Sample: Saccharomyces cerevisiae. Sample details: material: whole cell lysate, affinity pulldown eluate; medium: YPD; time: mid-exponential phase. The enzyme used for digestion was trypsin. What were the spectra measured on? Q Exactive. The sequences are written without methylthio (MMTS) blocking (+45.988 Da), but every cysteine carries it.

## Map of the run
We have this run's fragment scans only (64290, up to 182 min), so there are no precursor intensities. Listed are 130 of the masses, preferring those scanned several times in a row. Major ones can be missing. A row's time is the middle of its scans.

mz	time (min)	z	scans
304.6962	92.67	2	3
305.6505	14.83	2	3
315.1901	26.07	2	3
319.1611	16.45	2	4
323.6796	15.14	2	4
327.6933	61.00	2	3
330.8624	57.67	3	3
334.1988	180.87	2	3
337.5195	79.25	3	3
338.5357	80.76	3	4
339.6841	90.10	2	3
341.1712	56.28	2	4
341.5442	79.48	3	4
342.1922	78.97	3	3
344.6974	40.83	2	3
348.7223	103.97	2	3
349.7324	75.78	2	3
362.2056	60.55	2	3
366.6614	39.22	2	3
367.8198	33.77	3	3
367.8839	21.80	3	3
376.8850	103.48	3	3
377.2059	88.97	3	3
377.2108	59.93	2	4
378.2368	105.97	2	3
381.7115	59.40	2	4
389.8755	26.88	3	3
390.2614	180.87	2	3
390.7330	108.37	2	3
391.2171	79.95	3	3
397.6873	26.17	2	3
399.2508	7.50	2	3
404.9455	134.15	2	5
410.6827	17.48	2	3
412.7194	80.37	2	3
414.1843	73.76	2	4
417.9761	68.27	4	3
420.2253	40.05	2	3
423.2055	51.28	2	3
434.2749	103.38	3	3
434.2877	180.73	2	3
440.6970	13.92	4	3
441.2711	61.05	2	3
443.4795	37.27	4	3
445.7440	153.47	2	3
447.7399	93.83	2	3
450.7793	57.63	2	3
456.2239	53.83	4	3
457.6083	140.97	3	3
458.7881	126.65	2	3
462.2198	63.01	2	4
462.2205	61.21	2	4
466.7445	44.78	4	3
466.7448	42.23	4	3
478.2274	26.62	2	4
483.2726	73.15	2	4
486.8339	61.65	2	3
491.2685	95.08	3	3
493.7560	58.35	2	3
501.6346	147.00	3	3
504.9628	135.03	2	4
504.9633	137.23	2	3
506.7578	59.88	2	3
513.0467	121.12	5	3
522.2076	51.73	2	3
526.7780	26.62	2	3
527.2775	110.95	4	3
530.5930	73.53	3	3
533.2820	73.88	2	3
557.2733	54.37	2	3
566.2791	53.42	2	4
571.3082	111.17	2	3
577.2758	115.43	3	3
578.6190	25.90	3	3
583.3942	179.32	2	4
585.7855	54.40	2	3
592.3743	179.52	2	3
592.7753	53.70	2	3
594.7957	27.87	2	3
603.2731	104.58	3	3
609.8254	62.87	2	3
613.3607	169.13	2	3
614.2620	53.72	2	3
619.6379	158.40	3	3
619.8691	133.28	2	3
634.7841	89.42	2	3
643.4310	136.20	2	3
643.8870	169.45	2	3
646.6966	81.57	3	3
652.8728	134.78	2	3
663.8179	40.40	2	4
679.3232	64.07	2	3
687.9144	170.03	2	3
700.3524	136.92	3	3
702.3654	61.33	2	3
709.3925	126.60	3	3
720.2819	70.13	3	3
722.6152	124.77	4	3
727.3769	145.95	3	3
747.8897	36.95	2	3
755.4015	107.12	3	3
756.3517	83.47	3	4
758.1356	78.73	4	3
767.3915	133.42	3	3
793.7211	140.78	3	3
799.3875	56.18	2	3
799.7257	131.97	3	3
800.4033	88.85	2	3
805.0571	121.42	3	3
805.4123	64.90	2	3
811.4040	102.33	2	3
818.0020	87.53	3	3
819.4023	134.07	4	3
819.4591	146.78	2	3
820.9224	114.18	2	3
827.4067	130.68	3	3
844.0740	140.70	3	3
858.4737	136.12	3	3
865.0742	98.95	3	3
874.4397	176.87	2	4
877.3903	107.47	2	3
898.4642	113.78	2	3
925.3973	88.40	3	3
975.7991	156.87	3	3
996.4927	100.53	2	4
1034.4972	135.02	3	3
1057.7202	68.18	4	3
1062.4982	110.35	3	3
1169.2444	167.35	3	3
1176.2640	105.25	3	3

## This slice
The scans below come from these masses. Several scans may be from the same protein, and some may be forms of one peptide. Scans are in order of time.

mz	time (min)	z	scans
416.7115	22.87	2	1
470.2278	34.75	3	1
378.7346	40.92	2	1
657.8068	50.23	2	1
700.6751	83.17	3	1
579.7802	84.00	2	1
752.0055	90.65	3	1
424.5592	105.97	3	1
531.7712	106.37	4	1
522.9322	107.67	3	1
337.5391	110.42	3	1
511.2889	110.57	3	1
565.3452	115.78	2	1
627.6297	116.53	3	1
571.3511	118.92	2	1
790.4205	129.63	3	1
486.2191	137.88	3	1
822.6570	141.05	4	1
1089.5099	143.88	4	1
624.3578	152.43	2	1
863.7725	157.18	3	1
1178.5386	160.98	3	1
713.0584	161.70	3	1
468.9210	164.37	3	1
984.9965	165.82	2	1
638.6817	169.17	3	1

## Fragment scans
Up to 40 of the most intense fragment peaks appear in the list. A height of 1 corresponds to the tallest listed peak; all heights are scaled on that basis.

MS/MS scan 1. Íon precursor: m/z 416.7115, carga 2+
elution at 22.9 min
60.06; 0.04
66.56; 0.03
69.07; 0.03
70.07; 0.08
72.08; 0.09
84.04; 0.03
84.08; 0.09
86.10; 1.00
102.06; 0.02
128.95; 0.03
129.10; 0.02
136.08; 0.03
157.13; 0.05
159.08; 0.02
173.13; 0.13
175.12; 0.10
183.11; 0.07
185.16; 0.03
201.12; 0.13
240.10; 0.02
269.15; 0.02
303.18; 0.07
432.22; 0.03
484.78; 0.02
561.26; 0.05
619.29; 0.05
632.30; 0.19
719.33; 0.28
Peptide: ISAEEQR
Probability correct: 99%
Other contenders: none
From: Mannosyltransferase KTR6 (KTR6, P54070)
Peak identities:
ion	m/z
immonium E-H2O	84.04
immonium L/I	86.10
immonium E	102.06
SA internal	159.08
a2+	173.13
y1+	175.12
b2-H2O+	183.11
b2+	201.12
y2+	303.18
y3+	432.22
y4+	561.26
y5+	632.30
y6+	719.33

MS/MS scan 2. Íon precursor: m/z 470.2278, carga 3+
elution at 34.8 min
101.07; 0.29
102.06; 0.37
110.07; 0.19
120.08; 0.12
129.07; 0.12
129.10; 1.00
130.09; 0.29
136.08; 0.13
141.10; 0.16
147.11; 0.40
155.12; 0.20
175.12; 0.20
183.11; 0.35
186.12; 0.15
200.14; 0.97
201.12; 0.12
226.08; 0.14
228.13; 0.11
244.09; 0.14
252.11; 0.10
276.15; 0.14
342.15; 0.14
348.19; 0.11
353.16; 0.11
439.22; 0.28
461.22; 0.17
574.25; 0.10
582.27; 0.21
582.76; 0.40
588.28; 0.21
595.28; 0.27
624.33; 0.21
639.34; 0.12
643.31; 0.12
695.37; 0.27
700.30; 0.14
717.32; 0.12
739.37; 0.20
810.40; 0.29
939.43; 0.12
Peptide: NLQNEDAGKYEK
Probability correct: 99%
Other contenders: none
From: Importin beta SMX1 (SXM1, Q04175)
Peak identities:
ion	m/z
immonium Q	101.07
immonium E	102.06
AG internal	129.07
y1-H2O+	129.10
y1-NH3+	130.09
immonium Y	136.08
y1+	147.11
GK internal	186.12
a2+	200.14
NE-H2O internal	226.08
b2+	228.13
NE internal	244.09
y2+	276.15
y6++	348.19
y3+	439.22
y8-H2O++	461.22
y10-H2O++	582.27
y10-NH3++	582.76
y5+	624.33
y6+	695.37
y7+	810.40
y8+	939.43
Likely interfering peptide: HNTLEVENNNAR (3+), giving y1+ 175.12, b2+ 252.11, b3+ 353.16, y5+ 588.28, b5+ 595.28, y6+ 717.32

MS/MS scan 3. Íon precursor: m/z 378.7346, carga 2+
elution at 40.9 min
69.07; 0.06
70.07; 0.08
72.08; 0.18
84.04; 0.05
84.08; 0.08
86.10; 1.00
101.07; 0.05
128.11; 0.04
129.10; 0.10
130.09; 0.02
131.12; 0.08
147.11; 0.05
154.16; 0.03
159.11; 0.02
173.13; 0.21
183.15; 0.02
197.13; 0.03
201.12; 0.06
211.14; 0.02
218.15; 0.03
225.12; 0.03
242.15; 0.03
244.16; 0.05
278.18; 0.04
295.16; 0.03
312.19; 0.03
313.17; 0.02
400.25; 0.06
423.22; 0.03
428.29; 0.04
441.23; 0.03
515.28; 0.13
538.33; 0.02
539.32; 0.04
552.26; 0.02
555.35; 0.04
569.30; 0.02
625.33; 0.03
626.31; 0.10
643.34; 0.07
Peptide: SLQPIAK
Probability correct: 90%
Other contenders: none
From: Mannosyltransferase KTR6 (KTR6, P54070)
Peak identities:
ion	m/z
immonium P	70.07
immonium Q-NH3	84.04
immonium K-NH3	84.08
immonium L/I	86.10
immonium Q	101.07
y1-H2O+	129.10
y1-NH3+	130.09
y1+	147.11
a2+	173.13
PI-CO internal	183.15
b2+	201.12
PI internal	211.14
y2+	218.15
LQ internal	242.15
y4+	428.29
b5+	539.32

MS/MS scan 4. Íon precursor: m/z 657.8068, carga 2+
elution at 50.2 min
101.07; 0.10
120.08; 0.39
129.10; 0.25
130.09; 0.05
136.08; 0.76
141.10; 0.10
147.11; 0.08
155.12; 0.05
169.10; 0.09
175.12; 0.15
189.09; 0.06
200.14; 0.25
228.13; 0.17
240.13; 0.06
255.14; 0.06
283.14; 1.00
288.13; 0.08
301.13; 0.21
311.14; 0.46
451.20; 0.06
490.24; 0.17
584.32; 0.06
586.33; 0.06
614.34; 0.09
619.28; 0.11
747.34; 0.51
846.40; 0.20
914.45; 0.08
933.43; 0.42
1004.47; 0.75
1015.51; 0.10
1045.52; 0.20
Peptide: YFASVQESNNR
Probability correct: 99%
Other contenders: none
From: Myosin-4 (MYO4, P32492)
Peak identities:
ion	m/z
immonium Q	101.07
immonium F	120.08
immonium Y	136.08
y1+	175.12
VQ-CO internal	200.14
VQ internal	228.13
a2+	283.14
b2+	311.14
b4-H2O+	451.20
y4+	490.24
y5+	619.28
y6+	747.34
y7+	846.40
y8+	933.43
y9+	1004.47

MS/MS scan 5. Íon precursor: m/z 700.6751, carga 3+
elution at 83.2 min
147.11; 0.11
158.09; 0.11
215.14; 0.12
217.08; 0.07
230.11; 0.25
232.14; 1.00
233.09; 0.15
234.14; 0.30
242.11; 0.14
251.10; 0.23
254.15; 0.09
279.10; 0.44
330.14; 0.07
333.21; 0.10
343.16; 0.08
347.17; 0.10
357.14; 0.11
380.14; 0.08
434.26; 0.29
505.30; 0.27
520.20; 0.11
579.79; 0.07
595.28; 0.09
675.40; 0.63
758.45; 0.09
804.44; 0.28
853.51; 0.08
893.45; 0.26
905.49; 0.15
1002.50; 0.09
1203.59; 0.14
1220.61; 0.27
Peptide: YDTSAITQNSNTEGLATVSK
Probability correct: 99%
Other contenders: none
From: Myosin-4 (MYO4, P32492)
Peak identities:
ion	m/z
y1+	147.11
IT internal	215.14
DT internal	217.08
TQ internal	230.11
y2+	234.14
a2+	251.10
b2+	279.10
QNS internal	330.14
y3+	333.21
b3+	380.14
y4+	434.26
y5+	505.30
b5-H2O+	520.20
y7+	675.40
y8+	804.44
y9+	905.49
y10-NH3+	1002.50
y12-NH3+	1203.59
y12+	1220.61

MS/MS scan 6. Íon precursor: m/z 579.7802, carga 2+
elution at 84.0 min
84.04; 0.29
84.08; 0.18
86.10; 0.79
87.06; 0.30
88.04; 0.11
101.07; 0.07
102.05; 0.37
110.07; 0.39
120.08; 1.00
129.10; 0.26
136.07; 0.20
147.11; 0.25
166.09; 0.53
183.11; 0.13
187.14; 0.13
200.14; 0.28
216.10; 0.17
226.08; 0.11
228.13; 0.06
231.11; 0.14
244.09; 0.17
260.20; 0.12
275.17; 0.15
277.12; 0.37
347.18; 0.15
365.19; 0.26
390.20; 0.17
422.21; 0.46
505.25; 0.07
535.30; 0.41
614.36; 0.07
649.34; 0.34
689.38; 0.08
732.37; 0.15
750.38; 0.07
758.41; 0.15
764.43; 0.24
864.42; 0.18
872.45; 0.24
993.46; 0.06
Peptide: NLHGINTNEF
Probability correct: 99%
Other contenders: none
From: Uncharacterized protein TRE1 (TRE1, Q08919)
Peak identities:
ion	m/z
immonium E-H2O	84.04
immonium L/I	86.10
a1+	87.06
immonium E	102.05
immonium H	110.07
immonium F	120.08
y1+	166.09
a2+	200.14
NT internal	216.10
NE-H2O internal	226.08
b2+	228.13
NE internal	244.09
y2-H2O+	277.12
b3-H2O+	347.18
b3+	365.19
b4+	422.21
b5+	535.30
b6+	649.34
b7-H2O+	732.37
b7+	750.38
b8+	864.42
b9+	993.46
Likely interfering peptide: RVTISGSGNVAQYAALK (3+), giving y1+ 147.11, y2+ 260.20, b6+ 614.36, b8+ 758.41, y7+ 764.43, b9+ 872.45

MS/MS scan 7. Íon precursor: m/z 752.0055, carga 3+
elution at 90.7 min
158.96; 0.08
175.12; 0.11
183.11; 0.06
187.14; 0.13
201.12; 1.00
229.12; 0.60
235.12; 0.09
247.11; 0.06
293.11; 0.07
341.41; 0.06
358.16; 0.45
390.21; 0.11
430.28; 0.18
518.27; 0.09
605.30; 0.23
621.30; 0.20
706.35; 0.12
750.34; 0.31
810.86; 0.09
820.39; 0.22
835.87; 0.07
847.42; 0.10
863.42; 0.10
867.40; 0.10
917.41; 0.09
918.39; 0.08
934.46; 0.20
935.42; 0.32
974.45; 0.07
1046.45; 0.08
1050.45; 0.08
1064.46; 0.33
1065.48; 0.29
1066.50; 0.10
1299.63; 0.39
Peptide: DLEYISSM(ox)PHMSGTSGDAAIR
Probability correct: 95%
Other contenders: none
From: Uncharacterized protein TRE1 (TRE1, Q08919)
Peak identities:
ion	m/z
y1+	175.12
a2+	201.12
b2+	229.12
PH internal	235.12
EY internal	293.11
b3+	358.16
y4+	430.28
y16++	810.86
y9+	847.42
y17++	867.40
y10+	934.46
y13+	1299.63

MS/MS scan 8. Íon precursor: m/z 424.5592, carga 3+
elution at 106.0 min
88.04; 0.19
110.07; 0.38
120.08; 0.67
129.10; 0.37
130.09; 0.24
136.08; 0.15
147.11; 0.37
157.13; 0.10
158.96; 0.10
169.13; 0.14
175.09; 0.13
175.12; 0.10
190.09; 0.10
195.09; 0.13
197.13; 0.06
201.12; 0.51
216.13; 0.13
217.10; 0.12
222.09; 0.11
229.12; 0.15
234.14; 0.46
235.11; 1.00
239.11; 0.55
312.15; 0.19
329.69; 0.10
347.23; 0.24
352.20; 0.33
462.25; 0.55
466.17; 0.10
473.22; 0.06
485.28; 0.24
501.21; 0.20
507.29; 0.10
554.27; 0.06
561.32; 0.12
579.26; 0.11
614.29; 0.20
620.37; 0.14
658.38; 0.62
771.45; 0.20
Peptide: DFTHLPVDLSK
Probability correct: 99%
Other contenders: none
From: Protein NUD1 (NUD1, P32336)
Peak identities:
ion	m/z
a1+	88.04
immonium H	110.07
immonium F	120.08
y1-H2O+	129.10
y1-NH3+	130.09
y1+	147.11
PV-CO internal	169.13
PV internal	197.13
LS internal	201.12
y2-H2O+	216.13
DL internal	229.12
y2+	234.14
a2+	235.11
TH internal	239.11
PVD internal	312.15
y6++	329.69
y3+	347.23
THL internal	352.20
y4+	462.25
a4+	473.22
b4+	501.21
y5+	561.32
b5+	614.29
y6+	658.38
y7+	771.45

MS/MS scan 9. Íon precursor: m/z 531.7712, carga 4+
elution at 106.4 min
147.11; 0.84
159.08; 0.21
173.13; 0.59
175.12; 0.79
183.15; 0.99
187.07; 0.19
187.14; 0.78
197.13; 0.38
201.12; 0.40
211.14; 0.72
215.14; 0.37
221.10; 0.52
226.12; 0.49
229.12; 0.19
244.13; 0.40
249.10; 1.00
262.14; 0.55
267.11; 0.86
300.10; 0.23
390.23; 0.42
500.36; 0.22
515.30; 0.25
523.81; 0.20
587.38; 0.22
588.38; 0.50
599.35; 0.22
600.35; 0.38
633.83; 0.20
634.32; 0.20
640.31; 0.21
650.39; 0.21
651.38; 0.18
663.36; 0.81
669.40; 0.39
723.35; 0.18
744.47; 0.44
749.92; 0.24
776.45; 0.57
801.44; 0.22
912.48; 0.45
Peptide: EHPIYTVEDKFDFIKDK
Probability correct: 90%
Other contenders: none
From: Uncharacterized protein TRE1 (TRE1, Q08919)
Peak identities:
ion	m/z
y1+	147.11
y2-H2O+	244.13
b2-H2O+	249.10
y2+	262.14
b2+	267.11
y3+	390.23
y10-H2O++	633.83
y10-NH3++	634.32
b5+	640.31
y5+	650.39
b6-H2O+	723.35
y7+	912.48

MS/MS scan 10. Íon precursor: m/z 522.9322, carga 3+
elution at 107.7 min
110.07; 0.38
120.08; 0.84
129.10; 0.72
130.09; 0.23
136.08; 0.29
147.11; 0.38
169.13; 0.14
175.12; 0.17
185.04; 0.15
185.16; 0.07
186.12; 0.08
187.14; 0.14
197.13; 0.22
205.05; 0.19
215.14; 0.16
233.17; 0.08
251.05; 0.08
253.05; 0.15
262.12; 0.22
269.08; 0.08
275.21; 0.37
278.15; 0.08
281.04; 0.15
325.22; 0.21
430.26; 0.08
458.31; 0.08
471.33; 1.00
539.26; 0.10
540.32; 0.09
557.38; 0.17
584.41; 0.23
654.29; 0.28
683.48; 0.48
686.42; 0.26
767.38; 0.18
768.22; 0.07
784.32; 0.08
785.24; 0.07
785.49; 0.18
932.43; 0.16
Peptide: MCFENNVVIPVKK
Probability correct: 99%
Other contenders: none
From: Uncharacterized protein TRE1 (TRE1, Q08919)
Peak identities:
ion	m/z
immonium F	120.08
y1-H2O+	129.10
y1-NH3+	130.09
y1+	147.11
PV-CO internal	169.13
PV internal	197.13
a2+	253.05
y2+	275.21
b2+	281.04
PVK internal	325.22
y4+	471.33
y5+	584.41
y6+	683.48
b6-NH3+	768.22
b6+	785.24

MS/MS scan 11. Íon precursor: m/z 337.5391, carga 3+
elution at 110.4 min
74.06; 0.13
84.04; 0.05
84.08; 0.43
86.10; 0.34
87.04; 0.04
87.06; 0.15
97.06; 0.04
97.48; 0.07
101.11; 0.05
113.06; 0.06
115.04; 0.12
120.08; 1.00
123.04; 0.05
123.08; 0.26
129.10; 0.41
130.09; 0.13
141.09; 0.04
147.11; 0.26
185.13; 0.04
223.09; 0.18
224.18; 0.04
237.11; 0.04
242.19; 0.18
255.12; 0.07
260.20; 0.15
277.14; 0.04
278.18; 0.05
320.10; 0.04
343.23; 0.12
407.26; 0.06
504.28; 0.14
Peptide: KLTFNFLK
Probability correct: 98%
Other contenders: none
From: Uncharacterized protein YKL075C (YKL075C, P36083)
Peak identities:
ion	m/z
y1++	74.06
immonium K-NH3	84.08
immonium L/I	86.10
immonium N	87.06
a1+	101.11
immonium F	120.08
y1-H2O+	129.10
y1-NH3+	130.09
y1+	147.11
b2-H2O+	224.18
b2+	242.19
y2+	260.20
b3+	343.23
y3+	407.26
y4-NH3+	504.28

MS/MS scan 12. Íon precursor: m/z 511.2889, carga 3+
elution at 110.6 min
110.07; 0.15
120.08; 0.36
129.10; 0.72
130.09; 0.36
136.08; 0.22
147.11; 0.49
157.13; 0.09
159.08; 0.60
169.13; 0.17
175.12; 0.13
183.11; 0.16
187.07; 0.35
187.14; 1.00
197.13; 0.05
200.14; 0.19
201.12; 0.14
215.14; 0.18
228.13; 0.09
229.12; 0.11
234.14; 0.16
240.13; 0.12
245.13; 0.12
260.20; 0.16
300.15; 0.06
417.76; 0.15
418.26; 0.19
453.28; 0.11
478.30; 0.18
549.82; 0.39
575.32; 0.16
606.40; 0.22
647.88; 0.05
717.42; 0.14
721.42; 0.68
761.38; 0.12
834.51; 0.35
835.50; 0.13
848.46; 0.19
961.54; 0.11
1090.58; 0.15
Peptide: TLQVEIMNTLNKK
Probability correct: 99%
Other contenders: none
From: Myosin-4 (MYO4, P32492)
Peak identities:
ion	m/z
y1-H2O+	129.10
y1-NH3+	130.09
y1+	147.11
a2+	187.14
b2-H2O+	197.13
b2+	215.14
y6+	717.42
y7+	848.46
y8+	961.54
y9+	1090.58

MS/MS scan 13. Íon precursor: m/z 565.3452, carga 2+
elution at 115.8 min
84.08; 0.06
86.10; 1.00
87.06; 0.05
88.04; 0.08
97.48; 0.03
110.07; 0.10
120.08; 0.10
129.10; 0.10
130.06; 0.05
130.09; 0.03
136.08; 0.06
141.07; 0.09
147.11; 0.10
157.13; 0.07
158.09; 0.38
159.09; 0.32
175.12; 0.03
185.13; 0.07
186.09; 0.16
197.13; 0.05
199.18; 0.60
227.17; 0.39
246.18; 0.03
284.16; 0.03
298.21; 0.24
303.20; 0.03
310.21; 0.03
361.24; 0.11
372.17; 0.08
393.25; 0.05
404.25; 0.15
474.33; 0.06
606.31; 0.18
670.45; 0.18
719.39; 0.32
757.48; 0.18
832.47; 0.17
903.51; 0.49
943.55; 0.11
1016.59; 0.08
Peptide: ILAILSDTGVK
Probability correct: 99%
Other contenders: none
From: Uncharacterized protein TRE1 (TRE1, Q08919)
Peak identities:
ion	m/z
immonium K-NH3	84.08
immonium L/I	86.10
immonium D	88.04
y1-H2O+	129.10
y1-NH3+	130.09
y1+	147.11
LA-CO internal	157.13
LA internal	185.13
a2+	199.18
b2+	227.17
y2+	246.18
b3+	298.21
y3+	303.20
y4+	404.25
y6+	606.31
y7+	719.39
y8+	832.47
y9+	903.51
y10+	1016.59

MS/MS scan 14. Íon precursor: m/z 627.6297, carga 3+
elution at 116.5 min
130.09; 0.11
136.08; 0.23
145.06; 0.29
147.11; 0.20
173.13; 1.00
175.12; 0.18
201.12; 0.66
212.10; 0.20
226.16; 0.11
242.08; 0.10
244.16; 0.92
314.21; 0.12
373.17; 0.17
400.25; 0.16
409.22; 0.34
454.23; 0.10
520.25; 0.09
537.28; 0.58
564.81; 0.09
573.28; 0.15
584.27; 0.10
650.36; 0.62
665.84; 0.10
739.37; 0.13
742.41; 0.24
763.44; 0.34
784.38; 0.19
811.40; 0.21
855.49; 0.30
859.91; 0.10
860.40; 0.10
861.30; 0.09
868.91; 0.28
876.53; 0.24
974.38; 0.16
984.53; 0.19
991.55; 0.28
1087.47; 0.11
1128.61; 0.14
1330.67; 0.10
Peptide: GSN(deam)GSFSDHDLLLQYAR
Probability correct: 99%
Other contenders: none
From: Uncharacterized protein TRE1 (TRE1, Q08919)
Peak identities:
ion	m/z
immonium Y	136.08
b2+	145.06
y1+	175.12
b3-H2O+	242.08
y3+	409.22
y4-NH3+	520.25
y4+	537.28
y9++	564.81
y5+	650.36
y11++	665.84
y6+	763.44
y14++	811.40
y15-H2O++	859.91
y15-NH3++	860.40
y15++	868.91
y7+	876.53
y8+	991.55
y9+	1128.61
y11+	1330.67

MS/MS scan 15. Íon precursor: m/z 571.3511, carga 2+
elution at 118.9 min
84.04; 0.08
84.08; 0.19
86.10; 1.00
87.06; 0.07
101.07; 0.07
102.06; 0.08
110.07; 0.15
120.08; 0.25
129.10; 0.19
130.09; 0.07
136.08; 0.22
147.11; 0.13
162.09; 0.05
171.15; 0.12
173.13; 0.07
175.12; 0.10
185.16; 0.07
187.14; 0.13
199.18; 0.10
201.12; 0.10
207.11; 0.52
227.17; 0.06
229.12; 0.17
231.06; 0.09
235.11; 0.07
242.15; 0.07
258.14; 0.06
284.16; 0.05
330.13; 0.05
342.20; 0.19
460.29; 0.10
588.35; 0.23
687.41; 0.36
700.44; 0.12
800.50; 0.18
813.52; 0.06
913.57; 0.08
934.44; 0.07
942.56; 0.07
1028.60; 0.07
Peptide: LDLLVQTAIR
Probability correct: 99%
Other contenders: none
From: Uncharacterized protein TRE1 (TRE1, Q08919)
Peak identities:
ion	m/z
immonium Q-NH3	84.04
immonium L/I	86.10
immonium Q	101.07
y1+	175.12
LL-CO internal	199.18
a2+	201.12
LL internal	227.17
b2+	229.12
b3+	342.20
y4+	460.29
y5+	588.35
y6+	687.41
y7+	800.50

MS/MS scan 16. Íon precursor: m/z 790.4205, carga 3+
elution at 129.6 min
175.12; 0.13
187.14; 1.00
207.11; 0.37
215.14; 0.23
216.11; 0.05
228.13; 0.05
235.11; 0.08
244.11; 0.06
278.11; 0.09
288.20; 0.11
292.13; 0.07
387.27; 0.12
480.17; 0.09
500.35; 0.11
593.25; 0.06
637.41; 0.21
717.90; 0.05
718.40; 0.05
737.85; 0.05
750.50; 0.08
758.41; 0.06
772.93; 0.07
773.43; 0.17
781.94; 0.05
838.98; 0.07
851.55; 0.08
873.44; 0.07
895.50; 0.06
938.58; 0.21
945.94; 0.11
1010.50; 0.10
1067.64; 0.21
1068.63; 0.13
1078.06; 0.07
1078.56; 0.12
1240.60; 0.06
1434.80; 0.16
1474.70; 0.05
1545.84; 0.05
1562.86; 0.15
Peptide: none found

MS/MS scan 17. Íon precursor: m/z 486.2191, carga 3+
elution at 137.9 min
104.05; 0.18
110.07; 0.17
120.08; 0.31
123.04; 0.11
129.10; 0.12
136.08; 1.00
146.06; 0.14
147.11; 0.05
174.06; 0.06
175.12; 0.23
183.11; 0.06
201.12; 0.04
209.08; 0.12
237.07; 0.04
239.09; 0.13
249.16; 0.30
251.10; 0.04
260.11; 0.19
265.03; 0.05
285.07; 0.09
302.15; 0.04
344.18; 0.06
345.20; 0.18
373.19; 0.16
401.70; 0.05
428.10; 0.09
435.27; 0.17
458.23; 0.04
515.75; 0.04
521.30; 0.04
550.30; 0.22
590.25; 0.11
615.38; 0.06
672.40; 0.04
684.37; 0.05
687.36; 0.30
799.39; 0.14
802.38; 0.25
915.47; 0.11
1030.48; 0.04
Peptide: LYCDIDHDLFR as its M+1 isotope
Probability correct: 99%
Other contenders: none
From: Mannosyltransferase KTR6 (KTR6, P54070)
Peak identities:
ion	m/z
immonium H	110.07
immonium F	120.08
immonium Y	136.08
y1+	175.12
a2+	249.16
CD internal	265.03
y5++	344.18
y6++	401.70
YCD internal	428.10
y3+	435.27
y7++	458.23
y8++	515.75
y4+	550.30
y9++	590.25
y5+	687.36
y6+	802.38
y7+	915.47

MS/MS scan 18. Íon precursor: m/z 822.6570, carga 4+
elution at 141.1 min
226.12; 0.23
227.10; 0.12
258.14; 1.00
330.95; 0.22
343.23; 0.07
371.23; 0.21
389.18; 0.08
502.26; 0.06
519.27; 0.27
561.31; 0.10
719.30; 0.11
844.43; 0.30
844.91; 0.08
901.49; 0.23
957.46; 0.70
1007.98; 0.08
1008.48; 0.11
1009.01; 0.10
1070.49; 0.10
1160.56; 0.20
Peptide: SVALPQYGTGDALTPEWEGSIRDPIDATEAK
Probability correct: 60%
Other contenders: none
From: Uncharacterized protein TRE1 (TRE1, Q08919), if the peptide is right
Peak identities:
ion	m/z
PQ internal	226.12
PE internal	227.10
b3+	258.14
a4+	343.23
b4+	371.23
PQY internal	389.18
LPQY internal	502.26
y5+	519.27
y8+	844.43
y17++	957.46
y18++	1007.98
y18++ 13C	1008.48
b12+	1160.56

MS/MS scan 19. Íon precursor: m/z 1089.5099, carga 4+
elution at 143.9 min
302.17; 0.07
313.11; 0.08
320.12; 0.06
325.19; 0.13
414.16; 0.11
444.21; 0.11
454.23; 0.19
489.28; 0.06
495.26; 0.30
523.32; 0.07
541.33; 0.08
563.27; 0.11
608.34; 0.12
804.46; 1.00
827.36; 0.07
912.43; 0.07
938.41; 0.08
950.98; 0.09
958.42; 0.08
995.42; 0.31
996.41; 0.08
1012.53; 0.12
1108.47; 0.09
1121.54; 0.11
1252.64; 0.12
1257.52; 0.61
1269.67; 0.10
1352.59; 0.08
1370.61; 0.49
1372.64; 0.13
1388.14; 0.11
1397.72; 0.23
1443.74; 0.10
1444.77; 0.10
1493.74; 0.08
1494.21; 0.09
Peptide: VYSKDDTEGFDIPLNEENFNPM(ox)SHN(deam)GQLNNIPVIYANK as its M+1 isotope
Probability correct: 20%
Other contenders: VYSKDDTEGFDIPLNEENFNPM(ox)SHNGQLNN(deam)IPVIYANK as its M+1 isotope (10%); VYSKDDTEGFDIPLNEENFNPM(ox)SHNGQLN(deam)NIPVIYANK as its M+1 isotope (10%)
From: Uncharacterized protein TRE1 (TRE1, Q08919), if the peptide is right
Peak identities (top candidate):
ion	m/z
GFD internal	320.12
PLN internal	325.19
PLNE internal	454.23
y4+	495.26
y5+	608.34
y7+	804.46
b8+	938.41
b9+	995.42
b29+++	1108.47
b11+	1257.52
b12-H2O+	1352.59
b12+	1370.61

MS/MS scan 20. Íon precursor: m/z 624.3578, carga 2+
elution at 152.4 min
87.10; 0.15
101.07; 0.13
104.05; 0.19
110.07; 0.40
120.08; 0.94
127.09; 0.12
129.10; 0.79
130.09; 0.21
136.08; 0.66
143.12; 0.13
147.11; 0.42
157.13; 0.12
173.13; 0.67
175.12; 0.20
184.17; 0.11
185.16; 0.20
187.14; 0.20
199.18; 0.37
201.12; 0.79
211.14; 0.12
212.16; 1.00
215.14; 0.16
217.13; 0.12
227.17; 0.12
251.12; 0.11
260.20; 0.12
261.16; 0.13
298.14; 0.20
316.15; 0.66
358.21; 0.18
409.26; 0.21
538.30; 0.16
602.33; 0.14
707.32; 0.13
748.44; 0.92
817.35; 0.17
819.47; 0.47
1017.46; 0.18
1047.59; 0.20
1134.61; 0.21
Peptide: ISDIAPLFMIK
Probability correct: 99%
Other contenders: none
From: Lariat debranching enzyme (DBR1, P24309)
Peak identities:
ion	m/z
immonium M	104.05
immonium F	120.08
y1-H2O+	129.10
y1-NH3+	130.09
y1+	147.11
a2+	173.13
b2+	201.12
PL internal	211.14
y2+	260.20
LF internal	261.16
b3-H2O+	298.14
b3+	316.15
PLF internal	358.21
y4+	538.30
y6+	748.44
y7+	819.47
y9+	1047.59
y10+	1134.61

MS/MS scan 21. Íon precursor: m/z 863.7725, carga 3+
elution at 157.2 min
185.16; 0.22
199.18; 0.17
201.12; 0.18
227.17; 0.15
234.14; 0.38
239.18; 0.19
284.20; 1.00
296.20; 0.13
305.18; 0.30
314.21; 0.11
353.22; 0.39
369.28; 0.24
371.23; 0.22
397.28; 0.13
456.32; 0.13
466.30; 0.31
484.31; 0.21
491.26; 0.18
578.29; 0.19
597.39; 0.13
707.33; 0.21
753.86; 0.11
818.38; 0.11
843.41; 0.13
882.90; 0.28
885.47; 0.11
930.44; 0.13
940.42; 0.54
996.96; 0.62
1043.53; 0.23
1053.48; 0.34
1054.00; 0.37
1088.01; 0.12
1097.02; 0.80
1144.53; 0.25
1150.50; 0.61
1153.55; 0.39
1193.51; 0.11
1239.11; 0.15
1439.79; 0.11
Peptide: LGILSLLDEESRLPSGSDESWASK
Probability correct: 99%
Other contenders: none
From: Myosin-4 (MYO4, P32492)
Peak identities:
ion	m/z
IL-CO internal	199.18
LS internal	201.12
IL internal	227.17
y2+	234.14
b3+	284.20
ILS-H2O internal	296.20
y3+	305.18
ILS internal	314.21
a4+	369.28
GILS internal	371.23
b4+	397.28
a5+	456.32
b5-H2O+	466.30
b5+	484.31
y4+	491.26
y5+	578.29
b6+	597.39
y6+	707.33
y14++	753.86
y15++	818.38
y16++	882.90
y17++	940.42
y18++	996.96
y20-H2O++	1088.01
y20++	1097.02
y11+	1150.50
y21++	1153.55

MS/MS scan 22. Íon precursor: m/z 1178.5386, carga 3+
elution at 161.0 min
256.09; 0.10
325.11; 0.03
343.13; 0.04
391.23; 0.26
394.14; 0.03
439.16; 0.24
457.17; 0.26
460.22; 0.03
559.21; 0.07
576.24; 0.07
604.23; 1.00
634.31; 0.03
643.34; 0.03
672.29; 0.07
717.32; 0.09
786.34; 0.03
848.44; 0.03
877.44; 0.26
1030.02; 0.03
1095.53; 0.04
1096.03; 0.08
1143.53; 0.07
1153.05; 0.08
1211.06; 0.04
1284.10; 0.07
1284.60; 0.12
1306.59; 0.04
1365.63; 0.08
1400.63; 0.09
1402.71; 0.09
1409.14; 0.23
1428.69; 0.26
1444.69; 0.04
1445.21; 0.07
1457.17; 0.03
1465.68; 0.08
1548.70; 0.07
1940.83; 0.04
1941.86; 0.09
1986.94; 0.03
Peptide: (pyro)-QGSSNFISYFDDMSFEHRPSILDGSVNEPFK
Probability correct: 99%
Other contenders: none
From: Sterol O-acyltransferase 2 (ARE2, P53629)
Peak identities:
ion	m/z
b3+	256.09
b4-H2O+	325.11
b4+	343.13
y3+	391.23
b5-H2O+	439.16
b5+	457.17
a6+	576.24
b6+	604.23
y5+	634.31
b7+	717.32
b8-H2O+	786.34
y15++	848.44
y8+	877.44
y18++	1030.02
y19++	1095.53
y19++ 13C	1096.03
y20++	1153.05
y22++	1284.10
y22++ 13C	1284.60
y23++	1365.63
y24-NH3++	1400.63
y13+	1402.71
y24++	1409.14
y25-NH3++	1457.17
y25++	1465.68

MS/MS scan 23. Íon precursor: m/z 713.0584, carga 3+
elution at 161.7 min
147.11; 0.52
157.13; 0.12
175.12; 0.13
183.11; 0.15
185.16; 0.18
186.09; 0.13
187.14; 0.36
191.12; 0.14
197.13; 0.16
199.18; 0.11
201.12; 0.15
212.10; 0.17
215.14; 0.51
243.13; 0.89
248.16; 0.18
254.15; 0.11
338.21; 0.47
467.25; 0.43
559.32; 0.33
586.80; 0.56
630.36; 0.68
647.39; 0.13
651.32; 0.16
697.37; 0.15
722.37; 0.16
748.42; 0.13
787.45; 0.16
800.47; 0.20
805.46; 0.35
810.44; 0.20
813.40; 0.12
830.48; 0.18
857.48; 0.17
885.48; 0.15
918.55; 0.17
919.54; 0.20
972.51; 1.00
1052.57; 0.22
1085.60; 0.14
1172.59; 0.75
Peptide: WPATLQILEIN(deam)GGLASSLPR
Probability correct: 90%
Other contenders: none
From: Protein NUD1 (NUD1, P32336)
Peak identities:
ion	m/z
y1+	175.12
y5+	559.32
y6+	630.36
b6+	697.37
y8+	800.47
b7+	810.44
y9+	857.48
y10+	972.51
b9+	1052.57
y11+	1085.60

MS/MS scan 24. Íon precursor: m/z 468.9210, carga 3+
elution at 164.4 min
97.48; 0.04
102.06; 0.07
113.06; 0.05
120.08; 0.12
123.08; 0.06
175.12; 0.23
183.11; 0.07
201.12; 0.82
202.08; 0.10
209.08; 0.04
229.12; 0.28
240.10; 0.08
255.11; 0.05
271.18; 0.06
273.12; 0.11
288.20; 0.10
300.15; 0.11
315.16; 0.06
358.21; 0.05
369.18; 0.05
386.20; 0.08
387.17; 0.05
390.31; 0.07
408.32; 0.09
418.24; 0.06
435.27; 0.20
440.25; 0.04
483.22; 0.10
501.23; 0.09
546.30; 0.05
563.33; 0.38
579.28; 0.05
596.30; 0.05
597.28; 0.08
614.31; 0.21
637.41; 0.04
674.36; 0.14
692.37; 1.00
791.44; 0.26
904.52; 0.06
Peptide: DLASNLVEQFLR
Probability correct: 99%
Other contenders: none
From: Importin beta SMX1 (SXM1, Q04175)
Peak identities:
ion	m/z
immonium E	102.06
immonium F	120.08
y1+	175.12
a2+	201.12
SN internal	202.08
b2+	229.12
ASN-H2O internal	255.11
y2-NH3+	271.18
ASN internal	273.12
y2+	288.20
b3+	300.15
SNL internal	315.16
b4-H2O+	369.18
LASN internal	386.20
y3-NH3+	418.24
y3+	435.27
b5-H2O+	483.22
b5+	501.23
y4-NH3+	546.30
y4+	563.33
b6-H2O+	596.30
b6-NH3+	597.28
b6+	614.31
y5-H2O+	674.36
y5+	692.37
y6+	791.44
y7+	904.52

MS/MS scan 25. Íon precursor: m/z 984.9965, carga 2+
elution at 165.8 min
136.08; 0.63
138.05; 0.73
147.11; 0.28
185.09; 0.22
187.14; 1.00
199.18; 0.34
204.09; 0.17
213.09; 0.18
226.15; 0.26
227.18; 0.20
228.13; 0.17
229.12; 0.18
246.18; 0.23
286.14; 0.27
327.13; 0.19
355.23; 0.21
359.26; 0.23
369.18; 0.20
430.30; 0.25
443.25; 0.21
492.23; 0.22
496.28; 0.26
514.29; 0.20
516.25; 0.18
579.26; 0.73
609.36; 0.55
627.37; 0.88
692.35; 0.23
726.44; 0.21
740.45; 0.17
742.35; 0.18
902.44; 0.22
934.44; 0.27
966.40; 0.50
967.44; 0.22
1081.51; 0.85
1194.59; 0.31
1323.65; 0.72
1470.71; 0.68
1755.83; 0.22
Peptide: TLNGLFELFNQLSSEEK
Probability correct: 99%
Other contenders: none
From: Probable phosphoglycerate mutase PMU1 (PMU1, P36069)
Peak identities:
ion	m/z
y1+	147.11
a2+	187.14
b4-NH3+	369.18
y4+	492.23
y5+	579.26
y6+	692.35
y8+	934.44
y9+	1081.51
y10+	1194.59
y11+	1323.65
y12+	1470.71

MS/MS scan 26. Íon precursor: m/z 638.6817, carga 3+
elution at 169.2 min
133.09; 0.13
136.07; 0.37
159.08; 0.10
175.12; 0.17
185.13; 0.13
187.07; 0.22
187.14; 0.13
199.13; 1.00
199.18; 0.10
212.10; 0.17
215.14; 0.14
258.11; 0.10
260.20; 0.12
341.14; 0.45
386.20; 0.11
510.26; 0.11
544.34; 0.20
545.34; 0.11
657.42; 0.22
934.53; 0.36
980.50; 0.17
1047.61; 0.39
Peptide: GEAGVPNEILNYLANVIK
Probability correct: 90%
Other contenders: none
From: Myosin-4 (MYO4, P32492)
Peak identities:
ion	m/z
immonium Y	136.07
a2+	159.08
LA internal	185.13
b2+	187.07
PN internal	212.10
b3+	258.11
y2+	260.20
PNE internal	341.14
y5+	544.34
y6+	657.42
y8+	934.53
b10+	980.50
y9+	1047.61

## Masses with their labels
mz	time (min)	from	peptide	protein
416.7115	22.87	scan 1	ISAEEQR	KTR6
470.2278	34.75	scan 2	NLQNEDAGKYEK	SXM1
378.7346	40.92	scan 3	SLQPIAK	KTR6
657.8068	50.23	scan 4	YFASVQESNNR	MYO4
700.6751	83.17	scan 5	YDTSAITQNSNTEGLATVSK	MYO4
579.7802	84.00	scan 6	NLHGINTNEF	TRE1
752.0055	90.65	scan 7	DLEYISSM(ox)PHMSGTSGDAAIR	TRE1
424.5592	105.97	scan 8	DFTHLPVDLSK	NUD1
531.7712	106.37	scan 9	EHPIYTVEDKFDFIKDK	TRE1
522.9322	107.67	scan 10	MCFENNVVIPVKK	TRE1
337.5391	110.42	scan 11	KLTFNFLK	YKL075C
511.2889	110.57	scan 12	TLQVEIMNTLNKK	MYO4
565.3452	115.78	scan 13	ILAILSDTGVK	TRE1
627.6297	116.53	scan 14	GSN(deam)GSFSDHDLLLQYAR	TRE1
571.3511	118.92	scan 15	LDLLVQTAIR	TRE1
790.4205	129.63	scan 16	not assigned	-
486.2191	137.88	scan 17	LYCDIDHDLFR as its M+1 isotope	KTR6
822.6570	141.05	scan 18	SVALPQYGTGDALTPEWEGSIRDPIDATEAK (uncertain)	TRE1, if the peptide is right
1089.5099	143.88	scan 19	VYSKDDTEGFDIPLNEENFNPM(ox)SHN(deam)GQLNNIPVIYANK as its M+1 isotope (only a guess)	TRE1, if the peptide is right
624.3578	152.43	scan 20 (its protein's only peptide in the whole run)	ISDIAPLFMIK	DBR1 (rests on one peptide)
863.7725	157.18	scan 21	LGILSLLDEESRLPSGSDESWASK	MYO4
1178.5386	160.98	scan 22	(pyro)-QGSSNFISYFDDMSFEHRPSILDGSVNEPFK	ARE2
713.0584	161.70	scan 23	WPATLQILEIN(deam)GGLASSLPR	NUD1
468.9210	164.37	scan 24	DLASNLVEQFLR	SXM1
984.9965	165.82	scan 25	TLNGLFELFNQLSSEEK	PMU1
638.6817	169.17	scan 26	GEAGVPNEILNYLANVIK	MYO4

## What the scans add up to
- Scans 1, 3 and 17: 3 peptides of Mannosyltransferase KTR6 (KTR6, P54070). These scans cover residues 47-60 and 257-267 of its 446 residues.
- Scans 2 and 24: 2 peptides of Importin beta SMX1 (SXM1, Q04175). These scans cover residues 575-586 and 910-921 of its 944 residues.
- Scans 4, 5, 12, 21 and 26: 5 peptides of Myosin-4 (MYO4, P32492). These scans cover residues 181-191, 515-538, 999-1011, 1401-1418 and 1445-1464 of its 1471 residues.
- Scans 6, 7, 9, 10, 13, 14 and 15: 7 peptides of Uncharacterized protein TRE1 (TRE1, Q08919). These scans cover residues 66-78, 137-153, 164-184, 365-375, 390-399, 570-586 and 774-783 of its 783 residues. Scans 18 and 19 may belong here too.
- Scans 8 and 23: 2 peptides of Protein NUD1 (NUD1, P32336). These scans cover residues 716-735 and 754-764 of its 851 residues.